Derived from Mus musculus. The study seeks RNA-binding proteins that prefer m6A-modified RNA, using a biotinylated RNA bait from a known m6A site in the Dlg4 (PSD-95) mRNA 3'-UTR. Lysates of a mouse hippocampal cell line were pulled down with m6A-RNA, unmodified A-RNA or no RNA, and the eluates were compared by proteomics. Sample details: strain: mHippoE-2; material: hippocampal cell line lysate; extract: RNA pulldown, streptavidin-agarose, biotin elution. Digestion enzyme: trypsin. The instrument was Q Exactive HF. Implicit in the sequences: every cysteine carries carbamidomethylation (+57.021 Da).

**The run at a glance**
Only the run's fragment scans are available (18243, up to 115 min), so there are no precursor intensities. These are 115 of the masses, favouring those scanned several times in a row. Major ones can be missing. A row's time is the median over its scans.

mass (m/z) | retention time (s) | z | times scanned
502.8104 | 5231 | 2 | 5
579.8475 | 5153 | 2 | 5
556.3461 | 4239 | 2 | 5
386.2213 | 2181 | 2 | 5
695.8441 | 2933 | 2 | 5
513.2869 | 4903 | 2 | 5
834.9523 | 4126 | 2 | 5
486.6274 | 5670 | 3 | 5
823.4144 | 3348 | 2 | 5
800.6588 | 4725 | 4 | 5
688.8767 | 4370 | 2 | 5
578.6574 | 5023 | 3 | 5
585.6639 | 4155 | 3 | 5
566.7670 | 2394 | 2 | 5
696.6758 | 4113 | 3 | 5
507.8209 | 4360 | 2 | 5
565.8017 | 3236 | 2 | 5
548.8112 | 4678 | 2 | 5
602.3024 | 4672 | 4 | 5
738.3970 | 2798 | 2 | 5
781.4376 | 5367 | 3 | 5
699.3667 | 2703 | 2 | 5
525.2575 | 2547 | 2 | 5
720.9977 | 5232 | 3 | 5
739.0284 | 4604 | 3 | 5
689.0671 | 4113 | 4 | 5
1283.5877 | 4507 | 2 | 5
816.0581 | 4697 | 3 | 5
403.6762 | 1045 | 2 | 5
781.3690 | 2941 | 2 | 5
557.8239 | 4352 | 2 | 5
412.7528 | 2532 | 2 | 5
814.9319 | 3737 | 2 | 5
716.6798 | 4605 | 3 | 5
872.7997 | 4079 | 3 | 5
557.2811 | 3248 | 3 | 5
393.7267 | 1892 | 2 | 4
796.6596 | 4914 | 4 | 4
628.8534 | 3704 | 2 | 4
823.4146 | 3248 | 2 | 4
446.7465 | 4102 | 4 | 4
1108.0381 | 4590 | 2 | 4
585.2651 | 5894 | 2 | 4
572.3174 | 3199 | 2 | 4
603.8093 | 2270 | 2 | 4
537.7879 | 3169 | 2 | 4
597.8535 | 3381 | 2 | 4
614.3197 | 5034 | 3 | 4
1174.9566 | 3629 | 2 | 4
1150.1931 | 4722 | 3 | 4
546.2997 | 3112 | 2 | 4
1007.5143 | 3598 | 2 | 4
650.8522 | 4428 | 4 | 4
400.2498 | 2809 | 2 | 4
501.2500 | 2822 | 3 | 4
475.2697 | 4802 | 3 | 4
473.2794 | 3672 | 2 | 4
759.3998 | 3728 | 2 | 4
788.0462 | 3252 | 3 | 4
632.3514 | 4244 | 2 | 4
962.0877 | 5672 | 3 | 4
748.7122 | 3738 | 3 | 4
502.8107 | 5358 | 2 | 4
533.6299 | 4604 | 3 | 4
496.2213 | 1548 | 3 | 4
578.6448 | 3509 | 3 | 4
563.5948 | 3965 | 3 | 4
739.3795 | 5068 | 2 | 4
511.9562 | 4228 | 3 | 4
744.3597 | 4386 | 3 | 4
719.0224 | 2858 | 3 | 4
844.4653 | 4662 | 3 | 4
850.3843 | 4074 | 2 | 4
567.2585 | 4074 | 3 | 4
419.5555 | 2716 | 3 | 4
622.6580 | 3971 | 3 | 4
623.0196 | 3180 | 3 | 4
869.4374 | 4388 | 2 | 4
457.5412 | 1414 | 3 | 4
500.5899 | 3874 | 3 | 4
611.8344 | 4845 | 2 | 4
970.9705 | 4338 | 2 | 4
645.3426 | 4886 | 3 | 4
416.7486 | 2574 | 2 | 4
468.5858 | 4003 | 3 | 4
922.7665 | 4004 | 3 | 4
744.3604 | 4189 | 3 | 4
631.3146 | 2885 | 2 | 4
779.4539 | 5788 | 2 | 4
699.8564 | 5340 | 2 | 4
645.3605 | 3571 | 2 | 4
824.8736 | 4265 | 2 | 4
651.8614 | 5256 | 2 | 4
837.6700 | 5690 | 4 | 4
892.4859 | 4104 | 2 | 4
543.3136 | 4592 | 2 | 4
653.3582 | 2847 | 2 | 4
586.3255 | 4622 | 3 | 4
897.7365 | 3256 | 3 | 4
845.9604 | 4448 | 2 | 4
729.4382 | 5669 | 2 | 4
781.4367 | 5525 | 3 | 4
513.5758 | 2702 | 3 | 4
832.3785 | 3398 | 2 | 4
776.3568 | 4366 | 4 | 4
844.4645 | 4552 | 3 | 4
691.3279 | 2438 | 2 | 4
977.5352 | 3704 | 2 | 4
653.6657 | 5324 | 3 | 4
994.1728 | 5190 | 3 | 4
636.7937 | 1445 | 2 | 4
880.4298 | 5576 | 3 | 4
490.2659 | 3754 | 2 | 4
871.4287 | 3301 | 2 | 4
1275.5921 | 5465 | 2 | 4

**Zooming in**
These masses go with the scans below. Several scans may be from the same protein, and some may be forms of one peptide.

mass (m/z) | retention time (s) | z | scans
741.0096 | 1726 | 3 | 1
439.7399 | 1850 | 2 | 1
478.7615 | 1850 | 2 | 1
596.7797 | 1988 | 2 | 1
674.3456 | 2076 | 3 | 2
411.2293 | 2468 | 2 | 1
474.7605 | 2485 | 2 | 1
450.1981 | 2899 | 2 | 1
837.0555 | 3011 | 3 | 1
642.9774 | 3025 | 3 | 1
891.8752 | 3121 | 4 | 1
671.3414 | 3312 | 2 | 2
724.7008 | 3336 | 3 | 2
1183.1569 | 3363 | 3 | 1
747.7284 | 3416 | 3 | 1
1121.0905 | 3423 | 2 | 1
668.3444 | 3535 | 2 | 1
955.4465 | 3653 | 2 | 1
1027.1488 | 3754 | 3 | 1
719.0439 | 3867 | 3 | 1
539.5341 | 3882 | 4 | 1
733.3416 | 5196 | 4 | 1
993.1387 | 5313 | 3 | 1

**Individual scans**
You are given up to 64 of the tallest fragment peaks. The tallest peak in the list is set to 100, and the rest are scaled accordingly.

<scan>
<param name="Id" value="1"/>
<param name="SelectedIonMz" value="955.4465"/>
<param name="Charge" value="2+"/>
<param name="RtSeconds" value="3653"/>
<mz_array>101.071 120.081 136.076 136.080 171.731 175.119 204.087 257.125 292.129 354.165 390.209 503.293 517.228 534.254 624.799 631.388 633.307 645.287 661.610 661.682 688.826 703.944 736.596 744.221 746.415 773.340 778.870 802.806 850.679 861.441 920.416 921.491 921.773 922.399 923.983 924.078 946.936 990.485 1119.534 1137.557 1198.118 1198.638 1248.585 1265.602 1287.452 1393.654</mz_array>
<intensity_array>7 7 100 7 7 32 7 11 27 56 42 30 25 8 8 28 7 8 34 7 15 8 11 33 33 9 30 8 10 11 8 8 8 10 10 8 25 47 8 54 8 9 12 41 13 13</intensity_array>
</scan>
Proposed peptide: [Gln->pyro-Glu]-QLEYQQFEDDKLSQR, confident
Protein: Band 4.1-like protein 3 (Epb41l3, Q9WV92)
Peak assignments: 101.071: imm(Q); 120.081: imm(F); 136.076: imm(Y); 175.119: y1; 257.125: internal QQ; 292.129: internal YQ; 354.165: b3; 390.209: y3; 503.293: y4; 517.228: b4; 534.254: internal LEYQ; 624.799: y10-NH3²⁺; 631.388: y5; 633.307: y10²⁺; 645.287: b5; 688.826: y11-NH3²⁺; 746.415: y6; 773.340: b6; 778.870: y12²⁺; 861.441: y7; 920.416: b7; 946.936: precursor-NH3²⁺; 990.485: y8; 1119.534: y9-H2O; 1137.557: y9; 1248.585: y10-NH3; 1265.602: y10

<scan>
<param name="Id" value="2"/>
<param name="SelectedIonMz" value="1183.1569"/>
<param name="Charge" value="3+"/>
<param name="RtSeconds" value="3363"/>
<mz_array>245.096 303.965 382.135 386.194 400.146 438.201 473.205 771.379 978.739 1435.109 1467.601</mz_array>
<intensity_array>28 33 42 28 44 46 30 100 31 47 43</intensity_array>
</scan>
Proposed peptide: [Gln->pyro-Glu]-QGSGSSQPM[Oxidation]EVQEGYGFGSDDPYSSAEPHVSGM[Oxidation]K, possible
Protein: Transcription intermediary factor 1-beta (Trim28, Q62318), if the peptide is right
Peak assignments: 245.096: internal PM[Oxidation]; 382.135: b5-H2O; 386.194: y7²⁺; 400.146: b5; 438.201: y4; 473.205: internal PM[Oxidation]EV; 771.379: y7

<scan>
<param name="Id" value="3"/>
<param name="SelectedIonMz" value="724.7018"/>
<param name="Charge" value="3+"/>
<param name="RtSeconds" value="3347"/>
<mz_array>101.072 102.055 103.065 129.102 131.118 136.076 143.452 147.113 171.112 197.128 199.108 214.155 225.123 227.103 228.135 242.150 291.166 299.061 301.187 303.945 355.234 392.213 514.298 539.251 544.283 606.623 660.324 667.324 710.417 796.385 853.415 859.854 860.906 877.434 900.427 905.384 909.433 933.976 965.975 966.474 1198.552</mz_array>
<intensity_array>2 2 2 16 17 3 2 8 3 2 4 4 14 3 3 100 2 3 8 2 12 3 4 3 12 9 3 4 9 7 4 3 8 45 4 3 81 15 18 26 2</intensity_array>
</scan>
Proposed peptide: LQIPEEEREPVEAIM[Oxidation]TGSK, probable
Protein: Protein regulator of cytokinesis 1 (Prc1, Q99K43)
Peak assignments: 101.072: imm(Q); 102.055: imm(E); 129.102: y1-H2O; 147.113: y1; 197.128: internal PV; 199.108: internal PE-CO; 214.155: a2; 225.123: b2-NH3; 227.103: internal PE; 242.150: b2; 291.166: y3; 355.234: b3; 392.213: y4; 539.251: y5; 606.623: y16³⁺; 796.385: y14²⁺; 860.906: y15²⁺; 877.434: y16-CH4SO²⁺; 900.427: y16-H2O²⁺; 909.433: y16²⁺; 933.976: y17-CH4SO²⁺; 965.975: y17²⁺; 966.474: y17²⁺+i

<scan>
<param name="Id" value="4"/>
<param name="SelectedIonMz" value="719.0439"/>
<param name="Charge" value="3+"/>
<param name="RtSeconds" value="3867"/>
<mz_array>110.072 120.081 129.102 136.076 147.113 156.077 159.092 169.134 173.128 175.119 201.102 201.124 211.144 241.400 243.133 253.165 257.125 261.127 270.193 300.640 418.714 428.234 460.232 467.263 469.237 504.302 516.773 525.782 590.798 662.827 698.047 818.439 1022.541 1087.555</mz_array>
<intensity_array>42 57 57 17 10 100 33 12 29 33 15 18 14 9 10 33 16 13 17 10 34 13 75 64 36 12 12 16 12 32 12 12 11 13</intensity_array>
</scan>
Proposed peptide: LRPHGM[Oxidation]QTLESFFKPLTH, probable
Protein: DNA polymerase eta (Polh, Q9JJN0)
Peak assignments: 110.072: imm(H); 120.081: imm(F); 156.077: y1; 175.119: b3-H2O²⁺; 211.144: internal PL; 243.133: internal LE; 253.165: b2-NH3; 257.125: y2; 270.193: b2; 418.714: b7²⁺; 460.232: b8-H2O²⁺; 467.263: y4; 469.237: b8²⁺; 504.302: b4; 516.773: b9-H2O²⁺; 525.782: b9²⁺; 1087.555: y9-H2O

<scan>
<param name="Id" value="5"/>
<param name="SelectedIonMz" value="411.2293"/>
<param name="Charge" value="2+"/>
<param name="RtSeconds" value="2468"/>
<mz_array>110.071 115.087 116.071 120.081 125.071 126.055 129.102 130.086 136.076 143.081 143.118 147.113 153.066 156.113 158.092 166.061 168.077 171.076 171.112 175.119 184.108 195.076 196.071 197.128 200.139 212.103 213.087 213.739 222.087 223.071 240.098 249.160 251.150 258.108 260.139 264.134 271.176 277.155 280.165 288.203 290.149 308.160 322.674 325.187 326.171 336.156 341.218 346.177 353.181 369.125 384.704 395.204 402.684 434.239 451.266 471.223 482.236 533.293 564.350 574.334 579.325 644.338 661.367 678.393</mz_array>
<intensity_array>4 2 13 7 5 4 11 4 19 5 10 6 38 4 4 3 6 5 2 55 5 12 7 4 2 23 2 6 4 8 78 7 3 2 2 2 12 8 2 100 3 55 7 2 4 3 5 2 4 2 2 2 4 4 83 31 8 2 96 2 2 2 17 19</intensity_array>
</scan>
Proposed peptide: AGEIIYR, unlikely; AGEIYIR, unlikely
Protein: Suppressor of tumorigenicity 7 protein-like (St7l, Q8K4P7), if the peptide is right
Peak assignments (best match): 136.076: imm(Y); 158.092: y1-NH3; 175.119: y1; 240.098: b3-H2O; 249.160: internal IY-CO; 258.108: b3; 277.155: internal IY; 353.181: b4-H2O; 434.239: y3-NH3; 451.266: y3; 564.350: y4

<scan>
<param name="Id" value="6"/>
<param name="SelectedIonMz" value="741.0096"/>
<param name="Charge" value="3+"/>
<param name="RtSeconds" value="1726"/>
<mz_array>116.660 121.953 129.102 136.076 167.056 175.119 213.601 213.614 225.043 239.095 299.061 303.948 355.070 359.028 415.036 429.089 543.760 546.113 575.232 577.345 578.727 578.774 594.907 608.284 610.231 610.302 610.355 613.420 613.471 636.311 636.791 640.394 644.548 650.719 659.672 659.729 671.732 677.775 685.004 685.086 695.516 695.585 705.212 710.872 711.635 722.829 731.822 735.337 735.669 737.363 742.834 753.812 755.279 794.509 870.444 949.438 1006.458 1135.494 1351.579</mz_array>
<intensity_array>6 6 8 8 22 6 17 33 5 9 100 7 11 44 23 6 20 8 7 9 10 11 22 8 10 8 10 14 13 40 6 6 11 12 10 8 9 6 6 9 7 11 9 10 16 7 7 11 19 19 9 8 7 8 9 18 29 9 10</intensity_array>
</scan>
Proposed peptide: LREDNNKTDEGPDTPSYNR, probable
Protein: Centrosomal protein of 170 kDa (Cep170, Q6A065)
Peak assignments: 136.076: imm(Y); 175.119: y1; 543.760: b9²⁺; 608.284: b10²⁺; 610.302: b5-H2O; 636.311: y5; 636.791: b11²⁺; 731.822: y13-NH3²⁺; 735.337: precursor-NH3³⁺; 735.669: precursor-NH3³⁺+i; 737.363: y6; 742.834: b13²⁺; 870.444: b7; 949.438: y8; 1006.458: y9; 1135.494: y10; 1351.579: y12

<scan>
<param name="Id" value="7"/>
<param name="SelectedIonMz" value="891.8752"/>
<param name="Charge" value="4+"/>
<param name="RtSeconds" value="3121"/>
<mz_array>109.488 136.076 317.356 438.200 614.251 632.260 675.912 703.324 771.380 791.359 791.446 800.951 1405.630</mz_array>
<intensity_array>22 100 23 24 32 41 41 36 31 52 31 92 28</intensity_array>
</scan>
Proposed peptide: QGSGSSQPM[Oxidation]EVQEGYGFGSDDPYSSAEPHVSGM[Oxidation]K, possible
Protein: Transcription intermediary factor 1-beta (Trim28, Q62318), if the peptide is right
Peak assignments: 136.076: imm(Y); 438.200: y4; 614.251: b7-H2O; 632.260: b7; 703.324: y13²⁺; 771.380: y7; 1405.630: y13

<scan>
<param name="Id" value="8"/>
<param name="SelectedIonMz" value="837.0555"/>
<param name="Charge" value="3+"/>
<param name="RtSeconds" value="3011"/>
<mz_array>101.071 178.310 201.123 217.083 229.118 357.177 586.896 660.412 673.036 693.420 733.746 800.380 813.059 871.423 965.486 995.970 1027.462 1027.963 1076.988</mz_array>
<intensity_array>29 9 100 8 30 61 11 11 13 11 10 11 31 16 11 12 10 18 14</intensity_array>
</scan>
Proposed peptide: DIQVGNTGHSSVEDAQATM[Oxidation]ELYK, possible
Protein: Interferon-stimulated 20 kDa exonuclease-like 2 (Isg20l2, Q3U1G5), if the peptide is right
Peak assignments: 101.071: imm(Q); 201.123: a2; 229.118: b2; 357.177: b3; 800.380: y6; 871.423: y7; 1027.462: y19²⁺; 1027.963: y19²⁺+i; 1076.988: y20²⁺

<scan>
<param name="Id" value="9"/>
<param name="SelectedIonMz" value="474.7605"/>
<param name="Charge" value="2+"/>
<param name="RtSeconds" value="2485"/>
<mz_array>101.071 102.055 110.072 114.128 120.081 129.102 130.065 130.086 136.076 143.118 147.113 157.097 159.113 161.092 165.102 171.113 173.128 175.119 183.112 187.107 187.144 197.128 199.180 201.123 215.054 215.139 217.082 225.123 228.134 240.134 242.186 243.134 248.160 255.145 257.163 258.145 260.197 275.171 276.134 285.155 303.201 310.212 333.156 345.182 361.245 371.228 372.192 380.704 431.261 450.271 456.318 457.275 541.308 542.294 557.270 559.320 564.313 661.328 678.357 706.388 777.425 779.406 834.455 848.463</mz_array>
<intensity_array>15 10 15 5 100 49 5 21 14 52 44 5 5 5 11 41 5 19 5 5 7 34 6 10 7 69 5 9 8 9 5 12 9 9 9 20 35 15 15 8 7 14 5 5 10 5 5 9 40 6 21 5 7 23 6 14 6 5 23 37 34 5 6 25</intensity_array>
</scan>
Proposed peptide: ELFQGVQK, confident
Protein: Protein regulator of cytokinesis 1 (Prc1, Q99K43)
Peak assignments: 101.071: imm(Q); 102.055: a1; 120.081: imm(F); 129.102: y1-H2O; 130.086: y1-NH3; 147.113: y1; 157.097: internal GV; 215.139: a2; 225.123: b2-H2O; 228.134: internal VQ; 243.134: b2; 257.163: y2-H2O; 258.145: y2-NH3; 275.171: y2; 276.134: internal FQ; 285.155: internal QGV; 333.156: internal FQG; 345.182: y6-NH3²⁺; 372.192: b3-H2O; 431.261: y4; 542.294: y5-NH3; 557.270: b5-H2O; 559.320: y5; 706.388: y6

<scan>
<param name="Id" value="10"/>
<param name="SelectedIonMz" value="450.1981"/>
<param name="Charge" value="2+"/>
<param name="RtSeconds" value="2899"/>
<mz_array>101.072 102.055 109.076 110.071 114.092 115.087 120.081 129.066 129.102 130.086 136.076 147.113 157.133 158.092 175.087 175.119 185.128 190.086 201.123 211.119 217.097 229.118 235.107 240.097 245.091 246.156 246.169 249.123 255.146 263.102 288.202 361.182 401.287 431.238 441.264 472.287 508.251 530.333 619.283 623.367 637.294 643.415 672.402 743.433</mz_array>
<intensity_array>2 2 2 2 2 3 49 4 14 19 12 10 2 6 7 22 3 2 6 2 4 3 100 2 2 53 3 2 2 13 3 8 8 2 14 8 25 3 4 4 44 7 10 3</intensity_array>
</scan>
Proposed peptide: DFEFDAR, confident
Protein: Zinc finger CCCH domain-containing protein 10 (Zc3h10, Q8R205)
Peak assignments: 102.055: imm(E); 120.081: imm(F); 158.092: y1-NH3; 175.119: y1; 235.107: a2; 245.091: b2-H2O; 246.156: y2; 263.102: b2; 361.182: y3; 508.251: y4; 619.283: y5-H2O; 637.294: y5

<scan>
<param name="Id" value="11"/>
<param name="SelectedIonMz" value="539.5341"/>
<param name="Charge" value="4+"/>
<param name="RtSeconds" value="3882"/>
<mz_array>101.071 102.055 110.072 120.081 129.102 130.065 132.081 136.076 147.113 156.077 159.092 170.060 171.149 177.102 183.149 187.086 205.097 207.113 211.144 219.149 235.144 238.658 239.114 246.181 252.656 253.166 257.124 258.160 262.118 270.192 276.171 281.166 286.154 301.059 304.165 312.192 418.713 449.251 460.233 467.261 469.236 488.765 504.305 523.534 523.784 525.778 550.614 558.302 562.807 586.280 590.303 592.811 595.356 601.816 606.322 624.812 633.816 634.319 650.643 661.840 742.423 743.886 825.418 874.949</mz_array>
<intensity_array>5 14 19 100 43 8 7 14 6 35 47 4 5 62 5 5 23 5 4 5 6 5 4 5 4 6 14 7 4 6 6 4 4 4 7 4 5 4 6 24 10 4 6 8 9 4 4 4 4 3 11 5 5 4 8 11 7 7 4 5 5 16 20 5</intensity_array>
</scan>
Same neutral mass as scan 4, in a different charge state and at about the same time. The peaks in common include scan 4's b2, b4, b7²⁺, b8²⁺, b9²⁺, y1, y2 and y4.
Proposed peptide: LRPHGM[Oxidation]QTLESFFKPLTH, confident
Protein: DNA polymerase eta (Polh, Q9JJN0)
Peak assignments: 101.071: imm(Q); 102.055: imm(E); 110.072: imm(H); 120.081: imm(F); 156.077: y1; 183.149: internal PL-CO; 211.144: internal PL; 239.114: y2-H2O; 252.656: b4²⁺; 253.166: b2-NH3; 257.124: y2; 270.192: b2; 276.171: internal FK; 281.166: b5²⁺; 312.192: internal PLT; 418.713: b7²⁺; 449.251: y4-H2O; 460.233: b8-H2O²⁺; 467.261: y4; 469.236: b8²⁺; 488.765: y8²⁺; 504.305: b4; 523.534: precursor-CH4SO⁴⁺; 523.784: precursor-CH4SO⁴⁺+i; 525.778: b9²⁺; 590.303: b10²⁺; 595.356: y5; 624.812: b11-H2O²⁺; 633.816: b11²⁺; 634.319: b11²⁺+i; 742.423: y6

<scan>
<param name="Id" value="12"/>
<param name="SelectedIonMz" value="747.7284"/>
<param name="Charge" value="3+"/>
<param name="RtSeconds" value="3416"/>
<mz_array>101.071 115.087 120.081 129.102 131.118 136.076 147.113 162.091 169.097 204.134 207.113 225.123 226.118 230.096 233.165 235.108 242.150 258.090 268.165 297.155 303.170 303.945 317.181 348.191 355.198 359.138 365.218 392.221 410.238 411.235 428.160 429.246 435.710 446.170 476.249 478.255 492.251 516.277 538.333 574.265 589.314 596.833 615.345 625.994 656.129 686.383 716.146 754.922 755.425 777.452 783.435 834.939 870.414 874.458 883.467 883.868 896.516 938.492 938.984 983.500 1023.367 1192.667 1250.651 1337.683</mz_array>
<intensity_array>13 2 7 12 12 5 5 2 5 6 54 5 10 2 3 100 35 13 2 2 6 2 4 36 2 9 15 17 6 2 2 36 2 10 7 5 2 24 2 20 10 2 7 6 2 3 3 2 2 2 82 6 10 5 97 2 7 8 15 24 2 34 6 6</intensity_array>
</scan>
Proposed peptide: SFLQPCTSKPQAIPAVSPQGK, confident
Protein: DNA polymerase eta (Polh, Q9JJN0)
Peak assignments: 101.071: imm(Q); 120.081: imm(F); 129.102: y1-H2O; 147.113: y1; 169.097: internal PA; 204.134: y2; 207.113: a2; 226.118: internal QP; 230.096: internal PC-CO; 235.108: b2; 242.150: internal LQ; 258.090: internal PC; 268.165: internal PAV; 297.155: internal PQA; 317.181: internal TSK; 348.191: b3; 355.198: internal PAVS; 359.138: internal PCT; 392.221: y8²⁺; 410.238: internal PQAI; 411.235: y4-H2O; 429.246: y4; 446.170: internal PCTS; 476.249: b4; 516.277: y5; 574.265: internal PCTSK; 596.833: y12²⁺; 615.345: y6; 686.383: y7; 754.922: y15²⁺; 755.425: y15²⁺+i; 783.435: y8; 834.939: y16²⁺; 874.458: y17-H2O²⁺; 883.467: y17²⁺; 896.516: y9; 938.492: y18-H2O²⁺; 938.984: y18-NH3²⁺; 1192.667: y12

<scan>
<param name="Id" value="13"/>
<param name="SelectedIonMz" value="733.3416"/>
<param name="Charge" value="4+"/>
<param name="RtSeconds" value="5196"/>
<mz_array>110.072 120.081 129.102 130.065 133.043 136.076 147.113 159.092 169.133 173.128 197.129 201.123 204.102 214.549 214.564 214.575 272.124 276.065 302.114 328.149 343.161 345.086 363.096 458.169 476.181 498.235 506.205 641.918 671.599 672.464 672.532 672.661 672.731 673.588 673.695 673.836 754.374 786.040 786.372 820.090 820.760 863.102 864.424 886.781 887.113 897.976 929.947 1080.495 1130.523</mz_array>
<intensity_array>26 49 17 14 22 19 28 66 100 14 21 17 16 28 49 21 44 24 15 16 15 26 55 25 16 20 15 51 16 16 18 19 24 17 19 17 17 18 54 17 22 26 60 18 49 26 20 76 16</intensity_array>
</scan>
Proposed peptide: CDSLVPVWDMPEHTDYHFALELQK, probable
Protein: DNA polymerase eta (Polh, Q9JJN0)
Peak assignments: 110.072: imm(H); 120.081: imm(F); 129.102: y1-H2O; 133.043: a1; 136.076: imm(Y); 147.113: y1; 159.092: imm(W); 276.065: b2; 345.086: b3-H2O; 363.096: b3; 458.169: b4-H2O; 476.181: b4; 498.235: internal PVWD; 673.836: y11-H2O²⁺; 786.040: y19³⁺; 864.424: y14²⁺; 929.947: y15²⁺; 1080.495: y17²⁺

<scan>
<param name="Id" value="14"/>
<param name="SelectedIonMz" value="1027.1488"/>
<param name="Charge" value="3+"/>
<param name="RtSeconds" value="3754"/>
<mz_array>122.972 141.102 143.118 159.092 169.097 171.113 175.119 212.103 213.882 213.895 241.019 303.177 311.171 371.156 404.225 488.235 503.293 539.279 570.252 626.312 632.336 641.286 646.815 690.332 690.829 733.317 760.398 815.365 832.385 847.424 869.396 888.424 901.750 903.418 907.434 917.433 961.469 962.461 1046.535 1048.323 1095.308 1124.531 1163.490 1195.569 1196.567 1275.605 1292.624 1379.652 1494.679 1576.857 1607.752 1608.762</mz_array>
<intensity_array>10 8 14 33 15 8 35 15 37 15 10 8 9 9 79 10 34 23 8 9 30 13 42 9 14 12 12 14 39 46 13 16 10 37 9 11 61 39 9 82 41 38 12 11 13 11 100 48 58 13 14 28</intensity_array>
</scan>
Proposed peptide: AVSTEMNVAGDSPNVLDSPAYNSQEVTQR, confident
Protein: DNA polymerase eta (Polh, Q9JJN0)
Peak assignments: 141.102: internal PA-CO; 143.118: a2; 169.097: internal PA; 171.113: b2; 175.119: y1; 212.103: internal PN; 303.177: y2; 311.171: internal PNV; 371.156: internal DSPA; 404.225: y3; 488.235: b5; 503.293: y4; 539.279: internal PNVLD; 626.312: internal PNVLDS; 632.336: y5; 646.815: y11²⁺; 690.332: y12²⁺; 690.829: y12²⁺+i; 733.317: b7; 760.398: y6; 815.365: b8-NH3; 832.385: b8; 847.424: y7; 903.418: b9; 961.469: y8; 1124.531: y9; 1195.569: y10; 1196.567: y10+i; 1275.605: y11-NH3; 1292.624: y11; 1379.652: y12; 1494.679: y13; 1607.752: y14

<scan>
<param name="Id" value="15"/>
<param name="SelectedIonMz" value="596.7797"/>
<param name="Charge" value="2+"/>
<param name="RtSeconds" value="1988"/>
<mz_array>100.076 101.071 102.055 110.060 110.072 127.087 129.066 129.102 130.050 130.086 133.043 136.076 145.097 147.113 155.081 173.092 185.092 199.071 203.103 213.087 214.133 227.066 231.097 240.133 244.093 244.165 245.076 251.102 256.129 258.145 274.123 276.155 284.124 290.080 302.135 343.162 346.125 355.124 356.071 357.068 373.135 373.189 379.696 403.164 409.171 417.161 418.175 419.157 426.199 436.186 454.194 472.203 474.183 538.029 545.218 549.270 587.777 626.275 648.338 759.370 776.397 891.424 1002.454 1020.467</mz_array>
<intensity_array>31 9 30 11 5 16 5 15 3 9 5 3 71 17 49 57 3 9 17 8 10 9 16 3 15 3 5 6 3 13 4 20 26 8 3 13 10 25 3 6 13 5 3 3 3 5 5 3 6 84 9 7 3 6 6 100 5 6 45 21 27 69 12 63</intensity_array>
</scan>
Proposed peptide: ATEDQVLCEK, confident
Protein: DNA polymerase eta (Polh, Q9JJN0)
Peak assignments: 101.071: imm(Q); 102.055: imm(E); 129.102: y1-H2O; 130.086: y1-NH3; 133.043: imm(C(cam)); 145.097: a2; 147.113: y1; 155.081: b2-H2O; 173.092: b2; 203.103: internal TE-CO; 213.087: internal TE-H2O; 227.066: internal ED-H2O; 231.097: internal TE; 244.093: internal DQ; 245.076: internal ED; 258.145: y2-H2O; 274.123: internal LC; 276.155: y2; 284.124: b3-H2O; 290.080: internal CE; 302.135: b3; 343.162: internal DQV; 346.125: internal TED; 355.124: internal EDQ-H2O; 373.135: internal EDQ; 373.189: internal VLC; 379.696: y6-H2O²⁺; 403.164: internal LCE; 417.161: b4; 418.175: y3-H2O; 419.157: y3-NH3; 436.186: y3; 472.203: internal EDQV; 474.183: internal TEDQ; 545.218: b5; 549.270: y4; 587.777: precursor-H2O²⁺; 626.275: b6-H2O; 648.338: y5; 759.370: y6-NH3; 776.397: y6; 891.424: y7; 1002.454: y8-H2O; 1020.467: y8

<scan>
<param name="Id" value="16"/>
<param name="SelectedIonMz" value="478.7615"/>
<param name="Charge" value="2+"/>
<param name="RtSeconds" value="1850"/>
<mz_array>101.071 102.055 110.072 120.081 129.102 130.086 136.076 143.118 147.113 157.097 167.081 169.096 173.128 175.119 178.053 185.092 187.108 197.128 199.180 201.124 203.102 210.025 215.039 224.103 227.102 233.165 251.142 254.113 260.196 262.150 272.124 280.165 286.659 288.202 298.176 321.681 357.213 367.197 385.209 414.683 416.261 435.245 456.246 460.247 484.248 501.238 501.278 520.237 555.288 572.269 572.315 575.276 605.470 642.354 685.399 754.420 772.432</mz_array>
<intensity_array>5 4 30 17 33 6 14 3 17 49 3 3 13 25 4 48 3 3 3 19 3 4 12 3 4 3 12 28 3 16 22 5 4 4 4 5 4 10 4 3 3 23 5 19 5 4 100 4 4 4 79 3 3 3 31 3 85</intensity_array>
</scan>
Proposed peptide: SPSLAPTQR, confident
Protein: Tensin-2 (Tns2, Q8CGB6)
Peak assignments: 101.071: imm(Q); 157.097: a2; 167.081: b2-H2O; 169.096: internal AP; 173.128: internal SL-CO; 175.119: y1; 185.092: b2; 201.124: internal SL; 251.142: y4²⁺; 254.113: b3-H2O; 272.124: b3; 280.165: internal PSL-H2O; 286.659: y5²⁺; 298.176: internal PSL; 357.213: a4; 367.197: b4-H2O; 385.209: b4; 435.245: y8²⁺; 456.246: b5; 484.248: y4-NH3; 501.278: y4; 555.288: y5-NH3; 572.315: y5; 685.399: y6; 754.420: y7-H2O; 772.432: y7

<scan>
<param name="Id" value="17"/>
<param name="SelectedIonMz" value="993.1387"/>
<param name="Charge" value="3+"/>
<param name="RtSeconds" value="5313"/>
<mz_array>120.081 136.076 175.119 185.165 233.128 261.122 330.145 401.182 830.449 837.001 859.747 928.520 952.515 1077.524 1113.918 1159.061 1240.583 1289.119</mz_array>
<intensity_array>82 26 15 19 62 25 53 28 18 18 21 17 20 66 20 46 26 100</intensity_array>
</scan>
Proposed peptide: [Gln->pyro-Glu]-QAFAPYYSEDYTENLLHLHDAEIVR, probable
Protein: Protein regulator of cytokinesis 1 (Prc1, Q99K43)
Peak assignments: 120.081: imm(F); 136.076: imm(Y); 175.119: y1; 233.128: internal PY-CO; 261.122: internal PY; 330.145: b3; 401.182: b4; 830.449: y14²⁺; 952.515: y8; 1077.524: y18²⁺; 1159.061: y19²⁺; 1240.583: y20²⁺; 1289.119: y21²⁺

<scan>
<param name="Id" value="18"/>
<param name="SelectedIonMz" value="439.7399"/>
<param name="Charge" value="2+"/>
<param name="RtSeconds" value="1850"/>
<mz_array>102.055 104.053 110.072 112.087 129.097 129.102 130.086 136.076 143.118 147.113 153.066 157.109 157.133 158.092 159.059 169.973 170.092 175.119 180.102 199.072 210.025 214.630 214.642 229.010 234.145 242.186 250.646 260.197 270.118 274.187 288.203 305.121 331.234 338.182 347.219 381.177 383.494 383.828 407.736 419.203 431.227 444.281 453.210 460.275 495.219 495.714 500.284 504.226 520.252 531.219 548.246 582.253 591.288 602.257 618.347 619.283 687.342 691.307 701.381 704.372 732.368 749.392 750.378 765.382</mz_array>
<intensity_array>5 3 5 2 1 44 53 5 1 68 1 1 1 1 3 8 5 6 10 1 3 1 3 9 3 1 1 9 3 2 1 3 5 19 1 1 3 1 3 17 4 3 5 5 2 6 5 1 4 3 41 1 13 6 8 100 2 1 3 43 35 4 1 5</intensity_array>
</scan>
Proposed peptide: RFDEAIK, confident
Protein: ATP-dependent 6-phosphofructokinase, muscle type (Pfkm, P47857)
Peak assignments: 102.055: imm(E); 112.087: imm(R-NH3); 129.102: y1-H2O; 130.086: y1-NH3; 147.113: y1; 242.186: y2-H2O; 260.197: y2; 331.234: y3; 419.203: b3; 431.227: precursor-NH3²⁺; 460.275: y4; 520.252: a4; 531.219: b4-NH3; 548.246: b4; 591.288: a5; 602.257: b5-NH3; 619.283: b5; 704.372: a6; 732.368: b6

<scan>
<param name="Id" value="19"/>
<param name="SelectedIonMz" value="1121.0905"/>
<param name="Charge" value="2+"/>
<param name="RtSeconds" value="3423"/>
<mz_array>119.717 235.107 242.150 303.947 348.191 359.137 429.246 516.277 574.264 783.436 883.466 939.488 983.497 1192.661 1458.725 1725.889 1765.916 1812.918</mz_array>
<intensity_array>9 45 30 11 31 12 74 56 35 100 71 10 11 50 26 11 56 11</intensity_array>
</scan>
Same neutral mass as scan 12, in a different charge state and at about the same time. The peaks in common include that scan's b2, b3, y4, y5, y8, y12 and y17²⁺.
Proposed peptide: SFLQPCTSKPQAIPAVSPQGK, probable
Protein: DNA polymerase eta (Polh, Q9JJN0)
Peak assignments: 235.107: b2; 242.150: internal LQ; 348.191: b3; 359.137: internal PCT; 429.246: y4; 516.277: y5; 574.264: internal PCTSK; 783.436: y8; 883.466: y17²⁺; 1192.661: y12; 1458.725: b13; 1725.889: b16; 1765.916: y17; 1812.918: b17

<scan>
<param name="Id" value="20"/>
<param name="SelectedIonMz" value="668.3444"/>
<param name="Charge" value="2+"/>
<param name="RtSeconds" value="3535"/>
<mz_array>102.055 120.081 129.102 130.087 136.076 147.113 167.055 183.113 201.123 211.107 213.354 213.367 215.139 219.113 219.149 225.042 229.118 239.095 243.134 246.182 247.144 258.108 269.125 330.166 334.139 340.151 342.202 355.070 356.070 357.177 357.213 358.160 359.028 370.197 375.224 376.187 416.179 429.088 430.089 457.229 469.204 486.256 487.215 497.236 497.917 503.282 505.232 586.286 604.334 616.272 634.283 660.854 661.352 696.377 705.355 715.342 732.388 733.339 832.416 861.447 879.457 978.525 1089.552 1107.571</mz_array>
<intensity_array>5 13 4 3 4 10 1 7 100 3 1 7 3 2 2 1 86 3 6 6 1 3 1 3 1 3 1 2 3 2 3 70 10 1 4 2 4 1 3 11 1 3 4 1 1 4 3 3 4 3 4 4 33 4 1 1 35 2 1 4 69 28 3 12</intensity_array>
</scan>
Proposed peptide: DLEVFAGTQEVK, confident
Protein: Methenyltetrahydrofolate synthase domain-containing protein (Mthfsd, D3Z4L1)
Peak assignments: 102.055: imm(E); 120.081: imm(F); 129.102: y1-H2O; 130.087: y1-NH3; 147.113: y1; 201.123: a2; 211.107: b2-H2O; 215.139: internal LE-CO; 219.113: internal FA; 219.149: internal VF-CO; 229.118: b2; 243.134: internal LE; 246.182: y2; 247.144: internal VF; 258.108: internal QE; 330.166: a3; 340.151: b3-H2O; 342.202: internal LEV; 357.177: internal QEV; 357.213: y3-H2O; 358.160: b3; 375.224: y3; 376.187: internal EVF; 416.179: internal GTQE; 457.229: b4; 486.256: y4-NH3; 503.282: y4; 586.286: b5-H2O; 604.334: y5; 661.352: y6; 732.388: y7; 861.447: y8-H2O; 879.457: y8; 978.525: y9; 1089.552: y10-H2O; 1107.571: y10

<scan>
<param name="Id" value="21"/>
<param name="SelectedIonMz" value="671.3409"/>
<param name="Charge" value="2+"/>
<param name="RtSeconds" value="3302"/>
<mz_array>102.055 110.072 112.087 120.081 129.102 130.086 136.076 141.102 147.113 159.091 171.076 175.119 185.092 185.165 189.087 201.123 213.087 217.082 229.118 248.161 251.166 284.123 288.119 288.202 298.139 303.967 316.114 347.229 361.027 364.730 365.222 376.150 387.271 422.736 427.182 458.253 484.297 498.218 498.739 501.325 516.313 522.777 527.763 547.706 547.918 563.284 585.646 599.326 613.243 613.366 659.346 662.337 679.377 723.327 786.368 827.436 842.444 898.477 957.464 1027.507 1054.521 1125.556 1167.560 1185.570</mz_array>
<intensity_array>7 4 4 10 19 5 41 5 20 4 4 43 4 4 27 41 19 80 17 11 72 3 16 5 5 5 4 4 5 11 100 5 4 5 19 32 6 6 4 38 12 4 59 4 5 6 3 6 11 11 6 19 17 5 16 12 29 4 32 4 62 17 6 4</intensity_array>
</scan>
Proposed peptide: no confident match

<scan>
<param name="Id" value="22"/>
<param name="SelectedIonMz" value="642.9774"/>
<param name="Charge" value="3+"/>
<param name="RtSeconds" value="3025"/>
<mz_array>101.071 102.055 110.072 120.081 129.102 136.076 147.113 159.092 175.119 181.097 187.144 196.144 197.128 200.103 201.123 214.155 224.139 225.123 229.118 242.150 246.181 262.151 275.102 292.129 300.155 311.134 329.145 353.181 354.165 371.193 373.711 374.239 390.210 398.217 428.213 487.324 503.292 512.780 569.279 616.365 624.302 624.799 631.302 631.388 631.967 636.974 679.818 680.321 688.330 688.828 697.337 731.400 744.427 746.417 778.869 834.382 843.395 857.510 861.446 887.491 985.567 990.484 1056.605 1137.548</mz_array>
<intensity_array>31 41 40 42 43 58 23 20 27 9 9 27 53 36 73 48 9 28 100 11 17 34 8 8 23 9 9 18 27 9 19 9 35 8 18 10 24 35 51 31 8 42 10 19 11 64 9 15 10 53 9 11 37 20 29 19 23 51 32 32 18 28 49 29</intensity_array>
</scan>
Against scan 1, the neutral mass is about 17.03 Da heavier. Shared peaks include that scan's y3, y4, y5, y6, y7, y8, y9 and y12²⁺. Moved by the same mass: scan 1's b3 to 371.193.
Proposed peptide: QLEYQQFEDDKLSQR, confident
Protein: Band 4.1-like protein 3 (Epb41l3, Q9WV92)
Peak assignments: 101.071: a1; 102.055: imm(E); 120.081: imm(F); 136.076: imm(Y); 175.119: y1; 201.123: internal LS; 214.155: a2; 224.139: b2-H2O; 225.123: b2-NH3; 242.150: b2; 292.129: internal YQ; 353.181: b3-H2O; 354.165: b3-NH3; 371.193: b3; 373.711: y6²⁺; 390.210: y3; 503.292: y4; 569.279: y9²⁺; 624.302: y10-H2O²⁺; 624.799: y10-NH3²⁺; 631.388: y5; 636.974: precursor-H2O³⁺; 688.330: y11-H2O²⁺; 688.828: y11-NH3²⁺; 697.337: y11²⁺; 746.417: y6; 778.869: y12²⁺; 834.382: y13-H2O²⁺; 843.395: y13²⁺; 861.446: y7; 990.484: y8; 1137.548: y9

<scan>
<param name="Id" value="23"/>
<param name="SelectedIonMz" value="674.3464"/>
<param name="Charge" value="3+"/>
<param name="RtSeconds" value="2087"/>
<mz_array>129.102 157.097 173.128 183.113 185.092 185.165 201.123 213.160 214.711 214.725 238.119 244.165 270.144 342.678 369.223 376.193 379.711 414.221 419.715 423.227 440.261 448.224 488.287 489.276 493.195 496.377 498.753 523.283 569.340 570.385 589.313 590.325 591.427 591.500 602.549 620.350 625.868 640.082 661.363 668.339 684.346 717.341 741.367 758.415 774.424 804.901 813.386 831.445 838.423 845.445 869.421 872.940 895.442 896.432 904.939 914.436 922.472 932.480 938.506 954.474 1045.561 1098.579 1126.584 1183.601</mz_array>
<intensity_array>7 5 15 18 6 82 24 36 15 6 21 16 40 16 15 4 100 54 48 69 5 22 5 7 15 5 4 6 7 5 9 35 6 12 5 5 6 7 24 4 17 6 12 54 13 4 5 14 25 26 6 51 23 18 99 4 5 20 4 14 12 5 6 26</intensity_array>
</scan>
Proposed peptide: IVAERPGTNSTGPGPM[Oxidation]APPR, confident
Protein: Transcription intermediary factor 1-beta (Trim28, Q62318)
Peak assignments: 185.165: a2; 213.160: b2; 342.678: y6²⁺; 369.223: y3; 419.715: y8²⁺; 440.261: y4; 448.224: y9²⁺; 498.753: y10²⁺; 569.340: b5; 620.350: y6-CH4SO; 668.339: precursor-H2O³⁺; 684.346: y6; 741.367: y7; 774.424: y8-CH4SO; 804.901: y16²⁺; 831.445: y9-CH4SO; 838.423: y8; 869.421: y17²⁺; 872.940: y18-CH4SO²⁺; 895.442: y9; 896.432: y18-NH3²⁺; 904.939: y18²⁺; 922.472: y19-CH4SO²⁺; 938.506: b9; 954.474: y19²⁺; 1126.584: b11; 1183.601: b12

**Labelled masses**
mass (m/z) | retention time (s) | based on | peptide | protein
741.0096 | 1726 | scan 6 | LREDNNKTDEGPDTPSYNR | Cep170
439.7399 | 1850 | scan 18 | RFDEAIK | Pfkm
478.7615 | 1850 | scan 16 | SPSLAPTQR | Tns2
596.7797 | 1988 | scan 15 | ATEDQVLCEK | Polh
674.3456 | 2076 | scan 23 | IVAERPGTNSTGPGPM[Oxidation]APPR | Trim28
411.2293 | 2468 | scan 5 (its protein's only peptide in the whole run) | AGEIIYR (only a guess) | St7l, if the peptide is right (rests on one peptide)
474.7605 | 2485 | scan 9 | ELFQGVQK | Prc1
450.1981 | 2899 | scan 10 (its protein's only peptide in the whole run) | DFEFDAR | Zc3h10 (rests on one peptide)
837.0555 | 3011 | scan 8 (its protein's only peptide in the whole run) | DIQVGNTGHSSVEDAQATM[Oxidation]ELYK (uncertain) | Isg20l2, if the peptide is right (rests on one peptide)
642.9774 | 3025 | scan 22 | QLEYQQFEDDKLSQR | Epb41l3
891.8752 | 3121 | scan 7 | QGSGSSQPM[Oxidation]EVQEGYGFGSDDPYSSAEPHVSGM[Oxidation]K (uncertain) | Trim28, if the peptide is right
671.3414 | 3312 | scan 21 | no label | -
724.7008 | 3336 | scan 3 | LQIPEEEREPVEAIM[Oxidation]TGSK | Prc1
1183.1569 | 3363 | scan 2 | [Gln->pyro-Glu]-QGSGSSQPM[Oxidation]EVQEGYGFGSDDPYSSAEPHVSGM[Oxidation]K (uncertain) | Trim28, if the peptide is right
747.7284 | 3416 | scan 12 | SFLQPCTSKPQAIPAVSPQGK | Polh
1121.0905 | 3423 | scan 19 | SFLQPCTSKPQAIPAVSPQGK | Polh
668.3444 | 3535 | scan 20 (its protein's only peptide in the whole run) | DLEVFAGTQEVK | Mthfsd (rests on one peptide)
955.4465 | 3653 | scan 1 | [Gln->pyro-Glu]-QLEYQQFEDDKLSQR | Epb41l3
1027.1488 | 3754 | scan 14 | AVSTEMNVAGDSPNVLDSPAYNSQEVTQR | Polh
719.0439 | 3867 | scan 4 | LRPHGM[Oxidation]QTLESFFKPLTH | Polh
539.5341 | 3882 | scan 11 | LRPHGM[Oxidation]QTLESFFKPLTH | Polh
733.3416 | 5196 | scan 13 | CDSLVPVWDMPEHTDYHFALELQK | Polh
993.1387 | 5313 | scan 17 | [Gln->pyro-Glu]-QAFAPYYSEDYTENLLHLHDAEIVR | Prc1

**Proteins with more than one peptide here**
- Scans 3, 9 and 17: 3 peptides of Protein regulator of cytokinesis 1 (Prc1, Q99K43). These scans cover residues 250-268, 316-340 and 350-357 of its 603 residues.
- Scans 4, 11, 12, 13, 14, 15 and 19: 5 peptides of DNA polymerase eta (Polh, Q9JJN0). These scans cover residues 580-663 and 677-694 of its 694 residues.